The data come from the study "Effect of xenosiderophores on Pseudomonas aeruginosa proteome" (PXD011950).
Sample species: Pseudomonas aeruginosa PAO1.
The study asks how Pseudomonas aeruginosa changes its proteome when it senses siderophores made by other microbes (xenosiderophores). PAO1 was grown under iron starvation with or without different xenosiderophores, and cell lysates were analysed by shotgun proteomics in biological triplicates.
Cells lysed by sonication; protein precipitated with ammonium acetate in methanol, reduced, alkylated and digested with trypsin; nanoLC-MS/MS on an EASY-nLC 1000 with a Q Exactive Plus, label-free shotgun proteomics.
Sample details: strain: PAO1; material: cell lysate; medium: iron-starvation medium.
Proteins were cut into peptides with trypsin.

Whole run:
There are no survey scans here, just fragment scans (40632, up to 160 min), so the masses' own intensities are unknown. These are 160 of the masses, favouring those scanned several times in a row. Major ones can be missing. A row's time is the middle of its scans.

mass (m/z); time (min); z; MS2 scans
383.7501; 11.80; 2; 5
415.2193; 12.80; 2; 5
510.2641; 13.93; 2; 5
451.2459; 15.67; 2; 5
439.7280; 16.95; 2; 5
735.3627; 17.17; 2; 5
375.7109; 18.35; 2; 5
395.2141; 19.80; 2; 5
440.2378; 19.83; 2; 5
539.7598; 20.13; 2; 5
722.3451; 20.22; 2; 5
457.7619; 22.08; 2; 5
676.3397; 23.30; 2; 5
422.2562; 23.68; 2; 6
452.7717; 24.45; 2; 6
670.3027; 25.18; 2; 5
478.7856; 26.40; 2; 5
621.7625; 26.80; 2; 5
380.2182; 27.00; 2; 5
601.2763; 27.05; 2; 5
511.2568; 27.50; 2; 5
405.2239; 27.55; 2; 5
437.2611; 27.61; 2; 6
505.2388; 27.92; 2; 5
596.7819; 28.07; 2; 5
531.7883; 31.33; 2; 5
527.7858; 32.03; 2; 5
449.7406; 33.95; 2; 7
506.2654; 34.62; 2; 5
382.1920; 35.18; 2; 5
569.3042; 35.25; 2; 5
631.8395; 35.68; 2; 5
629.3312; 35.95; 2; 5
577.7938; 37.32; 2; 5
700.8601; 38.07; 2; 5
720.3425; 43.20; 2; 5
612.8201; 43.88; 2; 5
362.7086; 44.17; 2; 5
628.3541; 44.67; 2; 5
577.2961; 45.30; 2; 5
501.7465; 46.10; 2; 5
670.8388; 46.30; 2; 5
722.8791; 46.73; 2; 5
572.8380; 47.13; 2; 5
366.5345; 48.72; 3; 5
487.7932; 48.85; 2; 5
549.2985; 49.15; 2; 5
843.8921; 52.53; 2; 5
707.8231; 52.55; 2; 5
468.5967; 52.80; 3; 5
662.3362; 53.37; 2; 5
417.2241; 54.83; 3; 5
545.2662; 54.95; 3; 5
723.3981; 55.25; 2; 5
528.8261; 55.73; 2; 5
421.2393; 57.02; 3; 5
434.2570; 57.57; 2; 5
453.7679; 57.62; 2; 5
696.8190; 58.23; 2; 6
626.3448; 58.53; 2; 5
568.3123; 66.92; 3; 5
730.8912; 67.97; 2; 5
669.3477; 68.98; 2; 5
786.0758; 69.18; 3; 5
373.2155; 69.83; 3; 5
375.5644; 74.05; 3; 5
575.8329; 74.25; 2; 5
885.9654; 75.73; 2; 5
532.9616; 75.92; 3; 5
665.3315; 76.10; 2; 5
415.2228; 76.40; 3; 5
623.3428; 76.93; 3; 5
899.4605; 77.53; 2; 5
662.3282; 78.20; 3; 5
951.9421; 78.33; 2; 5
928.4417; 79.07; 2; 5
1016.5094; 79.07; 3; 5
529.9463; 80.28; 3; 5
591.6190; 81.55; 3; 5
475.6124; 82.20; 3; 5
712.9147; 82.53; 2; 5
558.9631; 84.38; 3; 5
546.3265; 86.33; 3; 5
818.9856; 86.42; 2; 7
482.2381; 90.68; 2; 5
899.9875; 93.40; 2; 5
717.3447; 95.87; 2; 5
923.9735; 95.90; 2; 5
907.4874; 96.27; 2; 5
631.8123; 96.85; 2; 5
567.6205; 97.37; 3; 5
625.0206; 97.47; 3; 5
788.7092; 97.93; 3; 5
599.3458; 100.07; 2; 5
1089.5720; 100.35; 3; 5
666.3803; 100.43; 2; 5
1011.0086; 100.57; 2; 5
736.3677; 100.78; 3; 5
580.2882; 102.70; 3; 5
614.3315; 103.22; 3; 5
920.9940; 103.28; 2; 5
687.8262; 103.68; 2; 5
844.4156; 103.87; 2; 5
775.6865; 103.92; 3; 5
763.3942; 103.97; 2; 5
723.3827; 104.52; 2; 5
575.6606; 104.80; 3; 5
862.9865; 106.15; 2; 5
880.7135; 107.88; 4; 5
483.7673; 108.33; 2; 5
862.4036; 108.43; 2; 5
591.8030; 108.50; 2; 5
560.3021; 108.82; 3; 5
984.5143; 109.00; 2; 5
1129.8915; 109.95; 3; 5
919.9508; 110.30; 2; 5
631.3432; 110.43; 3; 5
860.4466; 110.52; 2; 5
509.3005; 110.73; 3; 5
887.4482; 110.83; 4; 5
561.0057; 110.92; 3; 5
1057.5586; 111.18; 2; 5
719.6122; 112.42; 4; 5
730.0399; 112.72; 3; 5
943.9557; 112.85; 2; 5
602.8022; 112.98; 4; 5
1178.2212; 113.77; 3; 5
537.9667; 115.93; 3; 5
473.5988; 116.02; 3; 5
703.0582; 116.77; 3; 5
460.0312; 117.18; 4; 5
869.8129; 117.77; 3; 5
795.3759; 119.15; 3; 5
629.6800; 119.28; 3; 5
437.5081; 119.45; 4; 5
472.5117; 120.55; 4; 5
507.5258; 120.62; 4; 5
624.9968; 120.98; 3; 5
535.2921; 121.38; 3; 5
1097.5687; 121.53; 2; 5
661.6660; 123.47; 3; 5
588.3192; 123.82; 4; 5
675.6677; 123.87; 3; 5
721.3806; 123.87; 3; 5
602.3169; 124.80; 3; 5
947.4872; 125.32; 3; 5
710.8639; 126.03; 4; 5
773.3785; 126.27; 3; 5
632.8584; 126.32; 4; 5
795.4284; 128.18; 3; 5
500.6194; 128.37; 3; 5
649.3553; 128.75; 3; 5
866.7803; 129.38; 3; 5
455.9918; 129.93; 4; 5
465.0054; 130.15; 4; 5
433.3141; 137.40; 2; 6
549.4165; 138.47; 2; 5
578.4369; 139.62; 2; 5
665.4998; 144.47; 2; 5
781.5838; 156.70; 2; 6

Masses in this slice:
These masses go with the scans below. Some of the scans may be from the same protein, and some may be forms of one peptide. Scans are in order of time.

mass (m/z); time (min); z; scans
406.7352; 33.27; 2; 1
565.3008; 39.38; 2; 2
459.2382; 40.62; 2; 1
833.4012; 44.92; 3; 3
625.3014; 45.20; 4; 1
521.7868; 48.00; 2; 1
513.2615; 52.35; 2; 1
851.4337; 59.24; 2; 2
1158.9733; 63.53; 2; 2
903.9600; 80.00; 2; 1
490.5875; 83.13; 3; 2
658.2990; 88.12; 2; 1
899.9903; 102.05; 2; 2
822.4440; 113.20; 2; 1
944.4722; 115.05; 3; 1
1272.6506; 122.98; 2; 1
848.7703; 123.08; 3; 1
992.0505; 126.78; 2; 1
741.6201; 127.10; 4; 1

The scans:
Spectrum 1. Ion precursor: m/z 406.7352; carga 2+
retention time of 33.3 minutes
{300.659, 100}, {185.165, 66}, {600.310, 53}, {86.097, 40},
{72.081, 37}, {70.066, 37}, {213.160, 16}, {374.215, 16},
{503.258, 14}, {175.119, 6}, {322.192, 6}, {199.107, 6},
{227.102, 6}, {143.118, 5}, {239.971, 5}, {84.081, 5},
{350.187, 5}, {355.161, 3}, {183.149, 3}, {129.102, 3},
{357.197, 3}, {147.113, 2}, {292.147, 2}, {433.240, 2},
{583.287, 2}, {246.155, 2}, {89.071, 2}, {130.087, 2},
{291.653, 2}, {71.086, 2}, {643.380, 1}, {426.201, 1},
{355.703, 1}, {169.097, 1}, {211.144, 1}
Proposed peptide: VLPEQAR
Probability correct: 0.99
Alternatives: none in contention
Peak annotations: 300.659: y5++; 185.165: a2; 600.310: y5; 86.097: immonium L/I; 72.081: immonium V; 70.066: immonium P; 213.160: b2; 374.215: y3; 503.258: y4; 175.119: y1; 199.107: PE-CO internal; 227.102: PE internal; 355.161: PEQ internal; 183.149: LP-CO internal; 357.197: y6++; 292.147: y5-NH3++; 583.287: y5-NH3; 246.155: y2; 291.653: y5-H2O++; 426.201: PEQA internal; 211.144: LP internal

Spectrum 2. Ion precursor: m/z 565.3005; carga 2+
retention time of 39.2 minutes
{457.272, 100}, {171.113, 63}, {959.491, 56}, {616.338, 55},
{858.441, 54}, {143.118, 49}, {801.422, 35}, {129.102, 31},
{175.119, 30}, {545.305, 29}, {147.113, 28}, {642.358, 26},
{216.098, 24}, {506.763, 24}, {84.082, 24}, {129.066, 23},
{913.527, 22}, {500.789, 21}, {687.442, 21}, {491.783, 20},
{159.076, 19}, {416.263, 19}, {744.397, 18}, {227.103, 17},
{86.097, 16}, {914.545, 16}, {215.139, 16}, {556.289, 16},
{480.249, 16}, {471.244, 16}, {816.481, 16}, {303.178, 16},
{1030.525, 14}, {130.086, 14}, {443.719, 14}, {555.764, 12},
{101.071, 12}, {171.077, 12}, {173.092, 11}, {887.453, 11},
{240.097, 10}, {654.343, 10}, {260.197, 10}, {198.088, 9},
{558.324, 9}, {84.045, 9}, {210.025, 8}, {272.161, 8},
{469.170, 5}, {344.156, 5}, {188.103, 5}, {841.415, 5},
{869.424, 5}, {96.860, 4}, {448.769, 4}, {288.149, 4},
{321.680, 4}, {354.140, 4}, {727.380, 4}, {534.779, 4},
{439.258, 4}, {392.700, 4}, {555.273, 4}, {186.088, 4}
Proposed peptide: VATGGQAELQR
Probability correct: 0.99
Alternatives: none in contention
Peak annotations: 171.113: b2; 959.491: y9; 616.338: y5; 858.441: y8; 143.118: a2; 801.422: y7; 175.119: y1; 545.305: y4; 216.098: TGG internal; 506.763: y10-H2O++; 159.076: TG internal; 416.263: y3; 744.397: y6; 86.097: immonium L/I; 480.249: y9++; 471.244: y9-H2O++; 303.178: y2; 1030.525: y10; 101.071: immonium Q; 173.092: AT internal; 198.088: TGG-H2O internal; 84.045: immonium E-H2O; 272.161: b3; 344.156: TGGQ internal; 841.415: y8-NH3; 727.380: y6-NH3; 392.700: y7-NH3++; 186.088: GQ internal

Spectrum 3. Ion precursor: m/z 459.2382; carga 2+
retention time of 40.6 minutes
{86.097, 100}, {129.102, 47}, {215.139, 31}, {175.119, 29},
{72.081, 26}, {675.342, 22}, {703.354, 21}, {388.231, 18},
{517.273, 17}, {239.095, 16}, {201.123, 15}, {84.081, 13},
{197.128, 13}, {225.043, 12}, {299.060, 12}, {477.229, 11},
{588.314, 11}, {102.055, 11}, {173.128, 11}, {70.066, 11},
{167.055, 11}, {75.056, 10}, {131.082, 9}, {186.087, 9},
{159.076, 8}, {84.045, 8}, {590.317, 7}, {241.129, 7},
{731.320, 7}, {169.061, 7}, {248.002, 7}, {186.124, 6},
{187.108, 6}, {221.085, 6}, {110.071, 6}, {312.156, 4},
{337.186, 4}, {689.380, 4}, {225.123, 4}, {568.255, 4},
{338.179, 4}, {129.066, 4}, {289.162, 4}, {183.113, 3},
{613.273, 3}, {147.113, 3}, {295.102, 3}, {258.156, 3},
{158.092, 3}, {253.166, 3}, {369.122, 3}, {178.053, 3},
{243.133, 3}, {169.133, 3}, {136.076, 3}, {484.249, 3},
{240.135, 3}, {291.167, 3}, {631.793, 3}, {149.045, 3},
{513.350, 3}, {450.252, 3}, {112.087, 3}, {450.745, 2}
Proposed peptide: ELSAEVNR
Probability correct: 0.99
Alternatives: none in contention
Peak annotations: 86.097: immonium L/I; 215.139: a2; 175.119: y1; 72.081: immonium V; 675.342: y6; 388.231: y3; 517.273: y4; 201.123: LS internal; 588.314: y5; 102.055: a1; 173.128: LS-CO internal; 131.082: SA-CO internal; 159.076: SA internal; 84.045: immonium E-H2O; 312.156: b3-H2O; 225.123: b2-H2O; 338.179: y6++; 289.162: y2; 183.113: LS-H2O internal; 158.092: y1-NH3; 243.133: b2; 112.087: immonium R-NH3
Likely also present: EVVLADGSK (2+, m/z 459.25): 147.113: y1; 291.167: y3; 477.229: y5; 590.317: y6; 689.380: y7

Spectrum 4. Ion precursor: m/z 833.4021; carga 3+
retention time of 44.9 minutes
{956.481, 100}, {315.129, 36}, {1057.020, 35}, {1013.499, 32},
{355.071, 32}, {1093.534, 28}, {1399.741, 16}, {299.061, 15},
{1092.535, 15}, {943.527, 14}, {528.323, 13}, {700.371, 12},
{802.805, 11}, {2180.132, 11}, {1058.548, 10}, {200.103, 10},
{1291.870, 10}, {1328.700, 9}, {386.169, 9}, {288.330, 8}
Proposed peptide: DAQASNPDSNVAAAQDGTEKPAGKR
Probability correct: 0.90
Alternatives: none in contention
Peak annotations: 956.481: y19++; 315.129: b3; 1057.020: y21++; 1013.499: y20++; 1399.741: y14; 1092.535: y22++; 943.527: y9; 528.323: y5; 700.371: y14++; 1058.548: y10; 200.103: AQ internal; 1328.700: y13; 386.169: b4

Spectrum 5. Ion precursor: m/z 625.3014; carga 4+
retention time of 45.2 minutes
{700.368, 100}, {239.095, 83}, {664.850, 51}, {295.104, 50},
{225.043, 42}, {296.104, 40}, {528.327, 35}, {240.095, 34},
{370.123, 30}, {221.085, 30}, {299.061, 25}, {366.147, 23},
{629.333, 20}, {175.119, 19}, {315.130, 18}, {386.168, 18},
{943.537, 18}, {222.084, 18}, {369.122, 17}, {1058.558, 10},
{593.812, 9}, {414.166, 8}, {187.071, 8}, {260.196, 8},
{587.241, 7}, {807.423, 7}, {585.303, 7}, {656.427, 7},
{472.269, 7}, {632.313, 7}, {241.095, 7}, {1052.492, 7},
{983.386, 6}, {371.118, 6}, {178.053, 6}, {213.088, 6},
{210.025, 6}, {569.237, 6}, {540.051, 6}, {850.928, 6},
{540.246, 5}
The same neutral mass as scan 4, at another charge and at about the same time. The peaks in common include that scan's b3, b4, y5, y9, y10 and y14++.
Proposed peptide: DAQASNPDSNVAAAQDGTEKPAGKR
Probability correct: 0.99
Alternatives: none in contention
Peak annotations: 700.368: y14++; 664.850: y13++; 528.327: y5; 629.333: y12++; 175.119: y1; 315.130: b3; 386.168: b4; 943.537: y9; 1058.558: y10; 593.812: y11++; 187.071: b2; 587.241: b6; 585.303: y11-NH3++; 472.269: y9++; 213.088: PD internal; 569.237: b6-H2O

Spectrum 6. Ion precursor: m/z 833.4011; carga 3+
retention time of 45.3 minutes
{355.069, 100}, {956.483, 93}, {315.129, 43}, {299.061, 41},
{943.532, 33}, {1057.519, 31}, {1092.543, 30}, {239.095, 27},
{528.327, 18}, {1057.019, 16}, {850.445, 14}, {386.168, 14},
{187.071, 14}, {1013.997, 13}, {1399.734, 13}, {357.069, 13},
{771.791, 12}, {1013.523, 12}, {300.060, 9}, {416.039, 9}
Same precursor as scan 4 and at about the same time. The peaks in common include that scan's b3, b4, y5, y9, y14, y19++, y21++ and y22++.
Proposed peptide: DAQASNPDSNVAAAQDGTEKPAGKR
Probability correct: 0.90
Alternatives: none in contention
Peak annotations: 956.483: y19++; 315.129: b3; 943.532: y9; 1057.519: y21++ iso1; 1092.543: y22++; 528.327: y5; 1057.019: y21++; 850.445: y17++; 386.168: b4; 187.071: b2; 1399.734: y14

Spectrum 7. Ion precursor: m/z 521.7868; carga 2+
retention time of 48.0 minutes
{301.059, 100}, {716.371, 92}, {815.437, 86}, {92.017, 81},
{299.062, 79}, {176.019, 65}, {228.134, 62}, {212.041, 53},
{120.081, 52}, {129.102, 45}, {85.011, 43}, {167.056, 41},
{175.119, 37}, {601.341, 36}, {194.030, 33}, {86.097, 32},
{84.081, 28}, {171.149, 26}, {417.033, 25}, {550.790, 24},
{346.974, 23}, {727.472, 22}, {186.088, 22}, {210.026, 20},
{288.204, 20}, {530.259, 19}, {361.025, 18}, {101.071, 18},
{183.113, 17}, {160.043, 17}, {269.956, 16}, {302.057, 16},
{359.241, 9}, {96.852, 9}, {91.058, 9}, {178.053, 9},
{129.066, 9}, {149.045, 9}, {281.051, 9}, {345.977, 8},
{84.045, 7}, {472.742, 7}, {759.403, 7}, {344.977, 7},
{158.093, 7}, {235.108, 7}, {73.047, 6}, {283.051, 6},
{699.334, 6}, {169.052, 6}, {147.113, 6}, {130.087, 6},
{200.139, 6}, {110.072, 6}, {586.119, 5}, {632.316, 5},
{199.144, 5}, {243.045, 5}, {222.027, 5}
Proposed peptide: GAVVDNQALR
Probability correct: 0.99
Alternatives: none in contention
Peak annotations: 716.371: y6; 815.437: y7; 228.134: b3; 175.119: y1; 601.341: y5; 86.097: immonium L/I; 288.204: y2; 101.071: a2; 359.241: y3; 129.066: b2; 84.045: immonium Q-NH3; 158.093: y1-NH3; 699.334: y6-NH3; 200.139: a3

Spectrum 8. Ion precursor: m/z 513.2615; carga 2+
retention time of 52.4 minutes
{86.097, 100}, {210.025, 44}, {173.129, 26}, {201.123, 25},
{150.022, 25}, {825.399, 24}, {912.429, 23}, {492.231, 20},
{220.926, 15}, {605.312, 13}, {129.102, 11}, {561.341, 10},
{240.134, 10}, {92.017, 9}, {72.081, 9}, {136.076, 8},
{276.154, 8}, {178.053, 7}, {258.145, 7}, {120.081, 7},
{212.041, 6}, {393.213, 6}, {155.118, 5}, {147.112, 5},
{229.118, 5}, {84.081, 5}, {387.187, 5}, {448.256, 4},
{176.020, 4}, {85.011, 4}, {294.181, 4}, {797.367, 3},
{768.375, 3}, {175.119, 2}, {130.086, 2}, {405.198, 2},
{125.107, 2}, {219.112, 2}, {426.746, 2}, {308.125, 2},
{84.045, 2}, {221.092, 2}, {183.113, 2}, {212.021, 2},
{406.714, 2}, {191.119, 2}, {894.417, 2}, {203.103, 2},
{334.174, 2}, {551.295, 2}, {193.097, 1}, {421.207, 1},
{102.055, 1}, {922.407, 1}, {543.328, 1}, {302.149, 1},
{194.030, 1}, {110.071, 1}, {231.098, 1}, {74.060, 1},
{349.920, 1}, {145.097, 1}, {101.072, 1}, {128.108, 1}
Proposed peptide: LSGYISEEK
Probability correct: 0.99
Alternatives: none in contention
Peak annotations: 86.097: immonium L/I; 173.129: a2; 201.123: b2; 825.399: y7; 912.429: y8; 492.231: y4; 605.312: y5; 129.102: y1-H2O; 240.134: b3-H2O; 136.076: immonium Y; 276.154: y2; 258.145: b3; 393.213: a4; 147.112: y1; 84.081: immonium K-NH3; 387.187: y3-H2O; 768.375: y6; 130.086: y1-NH3; 405.198: y3; 308.125: SGY internal; 84.045: immonium E-H2O; 221.092: GY internal; 183.113: b2-H2O; 894.417: y8-H2O; 334.174: GYI internal; 193.097: GY-CO internal; 421.207: b4; 102.055: immonium E

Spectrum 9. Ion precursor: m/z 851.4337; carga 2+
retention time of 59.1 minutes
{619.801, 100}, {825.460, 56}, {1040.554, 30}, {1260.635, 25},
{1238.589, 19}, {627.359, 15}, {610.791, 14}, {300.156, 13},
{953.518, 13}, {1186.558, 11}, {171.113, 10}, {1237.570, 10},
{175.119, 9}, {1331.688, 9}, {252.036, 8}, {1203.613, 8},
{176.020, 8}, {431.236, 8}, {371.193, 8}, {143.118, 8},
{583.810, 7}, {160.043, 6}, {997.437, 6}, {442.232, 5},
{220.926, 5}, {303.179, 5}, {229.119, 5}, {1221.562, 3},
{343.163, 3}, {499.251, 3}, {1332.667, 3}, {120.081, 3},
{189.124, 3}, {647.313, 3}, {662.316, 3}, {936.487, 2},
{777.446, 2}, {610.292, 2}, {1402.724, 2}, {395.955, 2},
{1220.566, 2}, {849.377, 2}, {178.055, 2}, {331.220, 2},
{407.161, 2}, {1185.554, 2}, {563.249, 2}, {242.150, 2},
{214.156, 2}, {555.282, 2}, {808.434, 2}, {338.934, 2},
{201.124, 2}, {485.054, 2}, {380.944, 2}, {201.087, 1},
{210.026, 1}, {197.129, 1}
Proposed peptide: AVEAAGYSQPTPVQQR
Probability correct: 0.99
Alternatives: none in contention
Peak annotations: 825.460: y7; 1040.554: y9; 1260.635: y11; 627.359: y5; 300.156: b3; 953.518: y8; 171.113: b2; 175.119: y1; 1203.613: y10; 431.236: y3; 371.193: b4; 143.118: a2; 442.232: b5; 303.179: y2; 229.119: VE internal; 499.251: b6; 662.316: b7; 936.487: y8-NH3; 1402.724: y13; 808.434: y7-NH3; 201.124: VE-CO internal; 201.087: EA internal; 197.129: PV internal

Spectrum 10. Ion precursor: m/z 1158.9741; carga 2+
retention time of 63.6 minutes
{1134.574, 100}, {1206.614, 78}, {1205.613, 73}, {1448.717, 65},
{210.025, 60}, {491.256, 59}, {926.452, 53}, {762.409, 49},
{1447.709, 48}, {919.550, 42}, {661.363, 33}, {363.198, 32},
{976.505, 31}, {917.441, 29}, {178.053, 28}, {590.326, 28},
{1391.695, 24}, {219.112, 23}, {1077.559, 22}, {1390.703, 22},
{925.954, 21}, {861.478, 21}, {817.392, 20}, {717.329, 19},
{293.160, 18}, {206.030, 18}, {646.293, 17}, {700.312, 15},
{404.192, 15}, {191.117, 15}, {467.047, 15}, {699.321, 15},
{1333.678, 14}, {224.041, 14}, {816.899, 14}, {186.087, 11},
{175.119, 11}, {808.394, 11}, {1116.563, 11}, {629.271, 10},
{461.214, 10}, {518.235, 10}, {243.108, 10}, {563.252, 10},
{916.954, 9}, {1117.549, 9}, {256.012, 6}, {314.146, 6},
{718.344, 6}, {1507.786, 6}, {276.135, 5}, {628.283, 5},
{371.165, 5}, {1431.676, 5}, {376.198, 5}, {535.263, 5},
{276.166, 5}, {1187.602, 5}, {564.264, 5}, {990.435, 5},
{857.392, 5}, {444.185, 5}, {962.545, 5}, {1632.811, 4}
Proposed peptide: none found

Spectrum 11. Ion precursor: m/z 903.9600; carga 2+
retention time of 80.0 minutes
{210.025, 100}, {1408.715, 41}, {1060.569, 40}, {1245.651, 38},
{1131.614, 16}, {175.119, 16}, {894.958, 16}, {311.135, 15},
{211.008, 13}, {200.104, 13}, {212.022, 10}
Proposed peptide: QAQAYNASALTNAQSLR
Probability correct: 0.90
Alternatives: none in contention
Peak annotations: 1408.715: y13; 1060.569: y10; 1245.651: y12; 1131.614: y11; 175.119: y1; 894.958: p-H2O++; 311.135: b3-NH3; 200.104: b2

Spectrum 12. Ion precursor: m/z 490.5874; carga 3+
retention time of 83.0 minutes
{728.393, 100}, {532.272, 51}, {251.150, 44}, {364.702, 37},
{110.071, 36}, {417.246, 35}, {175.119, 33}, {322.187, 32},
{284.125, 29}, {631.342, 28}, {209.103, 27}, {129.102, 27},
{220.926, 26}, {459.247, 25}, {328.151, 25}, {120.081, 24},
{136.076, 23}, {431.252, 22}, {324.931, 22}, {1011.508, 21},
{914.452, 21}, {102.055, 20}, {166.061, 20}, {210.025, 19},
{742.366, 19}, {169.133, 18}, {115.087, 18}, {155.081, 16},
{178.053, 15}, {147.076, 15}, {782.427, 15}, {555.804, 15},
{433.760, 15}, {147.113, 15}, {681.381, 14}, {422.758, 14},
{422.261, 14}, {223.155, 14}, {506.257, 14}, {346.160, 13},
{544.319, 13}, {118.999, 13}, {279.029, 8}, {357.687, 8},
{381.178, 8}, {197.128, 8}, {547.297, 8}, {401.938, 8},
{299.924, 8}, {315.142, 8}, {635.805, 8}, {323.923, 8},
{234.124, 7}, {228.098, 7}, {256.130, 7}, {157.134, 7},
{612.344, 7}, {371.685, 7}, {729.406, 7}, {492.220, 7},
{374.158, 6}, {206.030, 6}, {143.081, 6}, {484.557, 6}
Proposed peptide: LHAHPGEPVDLER
Probability correct: 0.99
Alternatives: none in contention
Peak annotations: 728.393: y6; 532.272: y4; 251.150: b2; 364.702: y6++; 110.071: immonium H; 417.246: y3; 175.119: y1; 322.187: b3; 284.125: PGE internal; 631.342: y5; 209.103: HA internal; 459.247: b4; 431.252: a4; 1011.508: y9; 914.452: y8; 102.055: immonium E; 742.366: b7; 169.133: PV-CO internal; 155.081: PG internal; 223.155: a2; 506.257: y9++; 346.160: HAH internal; 381.178: PGEP internal; 197.128: PV internal; 371.685: b7++

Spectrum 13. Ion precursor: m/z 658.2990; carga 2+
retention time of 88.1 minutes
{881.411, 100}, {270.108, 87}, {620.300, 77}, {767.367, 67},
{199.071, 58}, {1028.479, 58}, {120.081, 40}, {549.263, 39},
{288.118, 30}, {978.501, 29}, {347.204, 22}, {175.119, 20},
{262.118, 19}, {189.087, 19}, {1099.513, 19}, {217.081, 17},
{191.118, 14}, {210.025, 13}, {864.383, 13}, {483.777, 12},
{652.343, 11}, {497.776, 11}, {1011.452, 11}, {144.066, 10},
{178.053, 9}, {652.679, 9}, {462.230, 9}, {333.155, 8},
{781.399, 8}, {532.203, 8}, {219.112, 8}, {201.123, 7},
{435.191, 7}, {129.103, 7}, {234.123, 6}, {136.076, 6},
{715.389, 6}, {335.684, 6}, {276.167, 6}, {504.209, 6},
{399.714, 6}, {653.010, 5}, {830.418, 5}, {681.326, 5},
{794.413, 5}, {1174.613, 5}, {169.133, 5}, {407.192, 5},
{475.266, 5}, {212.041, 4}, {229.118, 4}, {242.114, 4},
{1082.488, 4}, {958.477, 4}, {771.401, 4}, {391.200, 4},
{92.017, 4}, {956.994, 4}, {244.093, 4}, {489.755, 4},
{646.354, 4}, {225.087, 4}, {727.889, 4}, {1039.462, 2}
Proposed peptide: DTAFNFASDATR
Probability correct: 0.99
Alternatives: none in contention
Peak annotations: 881.411: y8; 270.108: b3-H2O; 620.300: y6; 767.367: y7; 199.071: b2-H2O; 1028.479: y9; 120.081: immonium F; 549.263: y5; 288.118: b3; 347.204: y3; 175.119: y1; 262.118: FN internal; 189.087: a2; 1099.513: y10; 217.081: b2; 191.118: AF-CO internal; 864.383: y8-NH3; 1011.452: y9-NH3; 462.230: y4; 333.155: AFN internal; 532.203: b5-NH3; 219.112: AF internal; 435.191: b4; 234.123: FN-CO internal; 276.167: y2; 407.192: a4; 1082.488: y10-NH3

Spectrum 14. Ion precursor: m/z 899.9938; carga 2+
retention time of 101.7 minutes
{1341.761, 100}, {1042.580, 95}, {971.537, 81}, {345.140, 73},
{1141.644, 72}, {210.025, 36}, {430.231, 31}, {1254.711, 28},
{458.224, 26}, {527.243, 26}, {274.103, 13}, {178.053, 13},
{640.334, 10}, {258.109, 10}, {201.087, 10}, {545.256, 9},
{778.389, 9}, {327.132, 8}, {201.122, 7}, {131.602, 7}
Proposed peptide: SGEAISLVAPDEEKLLK
Probability correct: 0.90
Alternatives: none in contention
Peak annotations: 1341.761: y12; 1042.580: y9; 971.537: y8; 345.140: b4; 1141.644: y10; 430.231: a5; 458.224: b5; 527.243: b6-H2O; 274.103: b3; 640.334: b7-H2O; 258.109: GEA internal; 201.087: EA internal; 545.256: b6; 327.132: b4-H2O; 201.122: IS internal

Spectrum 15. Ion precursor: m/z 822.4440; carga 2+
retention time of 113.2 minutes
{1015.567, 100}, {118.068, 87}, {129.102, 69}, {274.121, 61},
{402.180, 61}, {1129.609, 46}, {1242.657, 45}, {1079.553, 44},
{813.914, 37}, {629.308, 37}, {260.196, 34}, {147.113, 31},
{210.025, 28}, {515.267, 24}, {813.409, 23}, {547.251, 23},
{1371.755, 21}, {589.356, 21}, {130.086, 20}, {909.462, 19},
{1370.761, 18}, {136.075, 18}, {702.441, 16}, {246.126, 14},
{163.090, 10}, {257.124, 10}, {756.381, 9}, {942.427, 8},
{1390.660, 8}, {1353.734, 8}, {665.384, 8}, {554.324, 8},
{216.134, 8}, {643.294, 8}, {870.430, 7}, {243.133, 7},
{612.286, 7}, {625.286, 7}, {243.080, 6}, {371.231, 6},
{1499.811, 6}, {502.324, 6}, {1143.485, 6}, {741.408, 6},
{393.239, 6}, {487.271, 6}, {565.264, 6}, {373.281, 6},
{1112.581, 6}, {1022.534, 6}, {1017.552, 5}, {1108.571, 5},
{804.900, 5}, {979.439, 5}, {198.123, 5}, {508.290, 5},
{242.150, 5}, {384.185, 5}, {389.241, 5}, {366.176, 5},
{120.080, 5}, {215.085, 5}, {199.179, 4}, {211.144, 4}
Proposed peptide: no peptide assigned

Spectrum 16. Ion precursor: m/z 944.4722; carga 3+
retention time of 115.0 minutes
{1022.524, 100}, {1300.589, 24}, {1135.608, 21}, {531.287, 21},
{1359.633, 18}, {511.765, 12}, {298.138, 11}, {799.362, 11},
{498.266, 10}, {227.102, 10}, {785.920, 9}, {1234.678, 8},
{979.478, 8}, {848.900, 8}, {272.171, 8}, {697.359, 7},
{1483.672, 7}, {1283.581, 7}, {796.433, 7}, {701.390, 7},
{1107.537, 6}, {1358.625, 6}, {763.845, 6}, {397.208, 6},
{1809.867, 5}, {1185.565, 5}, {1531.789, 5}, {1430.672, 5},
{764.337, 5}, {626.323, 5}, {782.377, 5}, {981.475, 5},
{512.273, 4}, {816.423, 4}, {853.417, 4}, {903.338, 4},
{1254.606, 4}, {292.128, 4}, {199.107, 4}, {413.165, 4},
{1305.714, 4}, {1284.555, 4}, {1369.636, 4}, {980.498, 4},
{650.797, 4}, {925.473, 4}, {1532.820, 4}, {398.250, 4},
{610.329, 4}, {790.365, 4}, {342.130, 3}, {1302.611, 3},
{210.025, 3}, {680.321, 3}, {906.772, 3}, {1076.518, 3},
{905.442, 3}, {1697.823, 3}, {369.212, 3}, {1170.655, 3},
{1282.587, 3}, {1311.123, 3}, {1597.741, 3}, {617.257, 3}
Proposed peptide: QRIPDGDAQGFDPEAVLPEVAQPEPR
Probability correct: 0.99
Alternatives: none in contention
Peak annotations: 1022.524: y9; 1300.589: b12; 1135.608: y10; 511.765: y9++; 298.138: PEA internal; 799.362: b15++; 498.266: y4; 227.102: PE internal; 1234.678: y11; 848.900: b16++; 272.171: y2; 697.359: y6; 796.433: y7; 763.845: b14++; 397.208: PEAV internal; 1809.867: b17; 1185.565: b11; 626.323: y5; 782.377: b7; 981.475: b9; 853.417: b8; 199.107: PE-CO internal; 413.165: DPEA internal; 1305.714: y12; 650.797: b12++; 925.473: y8; 398.250: b3; 610.329: b5; 790.365: b15-H2O++; 342.130: DPE internal; 905.442: b17++; 1282.587: b12-H2O

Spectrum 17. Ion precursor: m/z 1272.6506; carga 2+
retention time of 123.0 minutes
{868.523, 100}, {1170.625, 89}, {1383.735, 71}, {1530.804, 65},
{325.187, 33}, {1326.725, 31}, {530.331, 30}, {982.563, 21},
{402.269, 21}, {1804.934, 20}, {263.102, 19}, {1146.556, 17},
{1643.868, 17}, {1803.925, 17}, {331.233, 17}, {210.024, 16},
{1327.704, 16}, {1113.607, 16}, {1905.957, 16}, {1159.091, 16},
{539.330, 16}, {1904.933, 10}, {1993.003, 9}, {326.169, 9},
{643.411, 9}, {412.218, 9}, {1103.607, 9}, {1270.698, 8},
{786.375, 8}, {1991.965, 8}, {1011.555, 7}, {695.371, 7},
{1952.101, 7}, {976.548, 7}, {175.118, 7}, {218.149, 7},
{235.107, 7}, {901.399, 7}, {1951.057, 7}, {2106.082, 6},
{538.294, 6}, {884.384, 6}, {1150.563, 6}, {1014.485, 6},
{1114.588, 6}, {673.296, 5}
Proposed peptide: DLPLNSTC(+57.02)IFGGVGMNPQIQALAK
Probability correct: 0.99
Alternatives: none in contention
Peak annotations: 868.523: y8; 1170.625: y11; 1383.735: y14; 1530.804: y15; 325.187: PLN internal; 1326.725: y13; 530.331: y5; 982.563: y9; 402.269: y4; 1804.934: y17 iso1; 1643.868: y16; 1803.925: y17; 331.233: y3; 1113.607: y10; 326.169: b3; 643.411: y6; 412.218: PLNS internal; 1991.965: y19; 218.149: y2; 901.399: b8; 538.294: PQIQA internal; 884.384: b8-NH3; 1014.485: b9; 673.296: PLNSTC(+57.02) internal

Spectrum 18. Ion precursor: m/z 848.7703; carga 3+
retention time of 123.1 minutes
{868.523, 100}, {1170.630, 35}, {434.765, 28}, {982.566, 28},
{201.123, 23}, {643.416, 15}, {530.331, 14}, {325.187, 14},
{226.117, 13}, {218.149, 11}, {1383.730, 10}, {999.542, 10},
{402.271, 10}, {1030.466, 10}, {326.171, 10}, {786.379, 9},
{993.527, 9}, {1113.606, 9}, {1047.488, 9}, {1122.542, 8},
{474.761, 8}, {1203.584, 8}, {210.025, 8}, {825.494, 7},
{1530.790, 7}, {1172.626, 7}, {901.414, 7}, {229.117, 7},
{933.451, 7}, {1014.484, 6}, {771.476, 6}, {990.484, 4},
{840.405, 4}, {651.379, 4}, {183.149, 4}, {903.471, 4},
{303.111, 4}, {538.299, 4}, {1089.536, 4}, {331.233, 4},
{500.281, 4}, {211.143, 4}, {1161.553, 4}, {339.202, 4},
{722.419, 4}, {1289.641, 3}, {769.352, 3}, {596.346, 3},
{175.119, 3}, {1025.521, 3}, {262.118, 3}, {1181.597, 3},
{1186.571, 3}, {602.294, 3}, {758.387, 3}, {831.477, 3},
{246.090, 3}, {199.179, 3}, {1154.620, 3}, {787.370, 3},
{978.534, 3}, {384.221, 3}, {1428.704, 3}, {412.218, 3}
The same neutral mass as scan 17, at another charge and at about the same time. Recurring here: that scan's y5, y6, y8, y9, y10, y11, y14 and y15.
Proposed peptide: DLPLNSTC(+57.02)IFGGVGMNPQIQALAK
Probability correct: 0.99
Alternatives: none in contention
Peak annotations: 868.523: y8; 1170.630: y11; 434.765: y8++; 982.566: y9; 201.123: a2; 643.416: y6; 530.331: y5; 325.187: PLN internal; 226.117: PQ internal; 218.149: y2; 1383.730: y14; 402.271: y4; 326.171: b3; 1113.606: y10; 1530.790: y15; 901.414: b8; 229.117: b2; 1014.484: b9; 771.476: y7; 651.379: PQIQAL internal; 183.149: LP-CO internal; 303.111: GMN internal; 538.299: PQIQA internal; 331.233: y3; 211.143: LP internal; 1161.553: b10; 339.202: PQI internal; 262.118: FGG internal; 246.090: MN internal; 384.221: QALA internal; 412.218: PLNS internal

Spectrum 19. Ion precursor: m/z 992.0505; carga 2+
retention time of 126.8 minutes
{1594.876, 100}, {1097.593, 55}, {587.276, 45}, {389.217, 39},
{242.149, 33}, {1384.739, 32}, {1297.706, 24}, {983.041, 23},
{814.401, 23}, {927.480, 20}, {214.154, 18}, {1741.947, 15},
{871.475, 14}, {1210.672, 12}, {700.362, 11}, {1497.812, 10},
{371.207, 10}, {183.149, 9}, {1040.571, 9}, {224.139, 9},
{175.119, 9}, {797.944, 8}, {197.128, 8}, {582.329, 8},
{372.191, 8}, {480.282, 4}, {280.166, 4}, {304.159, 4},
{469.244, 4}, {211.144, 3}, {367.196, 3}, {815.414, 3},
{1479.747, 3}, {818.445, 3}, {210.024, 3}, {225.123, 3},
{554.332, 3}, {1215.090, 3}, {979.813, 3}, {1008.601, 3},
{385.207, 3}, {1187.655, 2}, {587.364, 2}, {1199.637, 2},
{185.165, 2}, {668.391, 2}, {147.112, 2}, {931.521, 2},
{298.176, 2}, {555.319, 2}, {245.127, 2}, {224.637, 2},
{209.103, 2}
Proposed peptide: QLFPLSSIGLLNLPGEER
Probability correct: 0.99
Alternatives: none in contention
Peak annotations: 1594.876: y15; 1097.593: y10; 587.276: y5; 389.217: b3; 242.149: b2; 1384.739: y13; 1297.706: y12; 983.041: p-H2O++; 814.401: y7; 927.480: y8; 214.154: a2; 1741.947: y16; 871.475: y16++; 1210.672: y11; 700.362: y6; 1497.812: y14; 371.207: b3-H2O; 183.149: PL-CO internal; 1040.571: y9; 224.139: b2-H2O; 175.119: y1; 797.944: y15++; 582.329: b5-NH3; 372.191: b3-NH3; 280.166: PLS-H2O internal; 304.159: y2; 469.244: b4-NH3; 211.144: PL internal; 225.123: b2-NH3; 385.207: PLSS internal; 298.176: PLS internal; 245.127: FP internal

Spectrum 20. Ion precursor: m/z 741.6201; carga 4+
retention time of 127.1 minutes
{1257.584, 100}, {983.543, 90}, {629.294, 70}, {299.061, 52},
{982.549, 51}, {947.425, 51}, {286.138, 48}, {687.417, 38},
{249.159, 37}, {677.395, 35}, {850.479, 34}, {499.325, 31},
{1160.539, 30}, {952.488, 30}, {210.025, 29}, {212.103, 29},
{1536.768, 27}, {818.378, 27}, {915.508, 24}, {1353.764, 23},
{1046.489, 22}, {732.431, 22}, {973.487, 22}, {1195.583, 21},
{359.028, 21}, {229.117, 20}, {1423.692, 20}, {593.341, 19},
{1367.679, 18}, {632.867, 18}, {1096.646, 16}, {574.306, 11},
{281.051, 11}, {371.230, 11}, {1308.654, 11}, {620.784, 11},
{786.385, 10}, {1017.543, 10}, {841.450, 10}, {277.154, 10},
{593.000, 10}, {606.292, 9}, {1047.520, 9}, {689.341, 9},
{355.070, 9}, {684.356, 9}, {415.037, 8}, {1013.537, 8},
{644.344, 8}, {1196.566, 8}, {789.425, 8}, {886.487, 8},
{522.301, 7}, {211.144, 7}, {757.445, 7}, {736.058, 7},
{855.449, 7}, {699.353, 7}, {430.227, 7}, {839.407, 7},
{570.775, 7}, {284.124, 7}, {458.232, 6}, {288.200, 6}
Proposed peptide: GLDIDQLPHVVNYELPNVEEDYVHR
Probability correct: 0.90
Alternatives: none in contention
Peak annotations: 1257.584: y10; 629.294: y10++; 947.425: y7; 286.138: b3; 1160.539: y9; 818.378: y6; 1046.489: y8; 1195.583: b21++; 574.306: y4; 620.784: y10-NH3++; 1047.520: y17-H2O++; 689.341: y5

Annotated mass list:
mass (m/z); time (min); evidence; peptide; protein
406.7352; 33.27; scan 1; VLPEQAR; lon
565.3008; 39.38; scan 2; VATGGQAELQR; pdxB
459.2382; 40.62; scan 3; ELSAEVNR; lon
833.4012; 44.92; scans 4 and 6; DAQASNPDSNVAAAQDGTEKPAGKR; rhlE
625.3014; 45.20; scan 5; DAQASNPDSNVAAAQDGTEKPAGKR; rhlE
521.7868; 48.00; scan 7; GAVVDNQALR; pdxB
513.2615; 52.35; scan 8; LSGYISEEK; lon
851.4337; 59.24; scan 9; AVEAAGYSQPTPVQQR; rhlE
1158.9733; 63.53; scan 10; unlabelled; -
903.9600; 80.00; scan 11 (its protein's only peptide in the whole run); QAQAYNASALTNAQSLR; Secretin/TonB short N-terminal domain-containing protein (Q9I226) (rests on one peptide)
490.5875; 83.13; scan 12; LHAHPGEPVDLER; Acetyl-CoA carboxylase alpha subunit (Q9I4Q3)
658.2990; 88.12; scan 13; DTAFNFASDATR; Acetyl-CoA carboxylase alpha subunit (Q9I4Q3)
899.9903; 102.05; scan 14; SGEAISLVAPDEEKLLK; rhlE
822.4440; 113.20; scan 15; unlabelled; -
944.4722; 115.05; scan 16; QRIPDGDAQGFDPEAVLPEVAQPEPR; rhlE
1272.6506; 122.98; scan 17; DLPLNSTC(+57.02)IFGGVGMNPQIQALAK; rhlE
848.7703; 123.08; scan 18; DLPLNSTC(+57.02)IFGGVGMNPQIQALAK; rhlE
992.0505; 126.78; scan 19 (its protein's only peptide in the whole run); QLFPLSSIGLLNLPGEER; DUF2170 family protein (Q9HXR0) (rests on one peptide)
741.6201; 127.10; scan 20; GLDIDQLPHVVNYELPNVEEDYVHR; rhlE

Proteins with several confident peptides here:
- Scans 1, 3 and 8: 3 peptides of Lon protease (lon, Q9I5F9). These scans cover residues 238-245, 289-295 and 518-526 of its 799 residues.
- Scans 2 and 7: 2 peptides of Erythronate-4-phosphate dehydrogenase (pdxB, Q9I3W9). These scans cover residues 209-218 and 360-370 of its 380 residues.
- Scans 4, 5, 6, 9, 14, 16, 17, 18 and 20: 6 peptides of ATP-dependent RNA helicase RhlE (rhlE, Q9I689). These scans cover residues 15-30, 105-128, 312-336, 346-362, 370-395 and 418-442 of its 639 residues.
- Scans 12 and 13: 2 peptides of Acetyl-CoA carboxylase alpha subunit (PA1076, Q9I4Q3). These scans cover residues 60-71 and 103-115 of its 120 residues.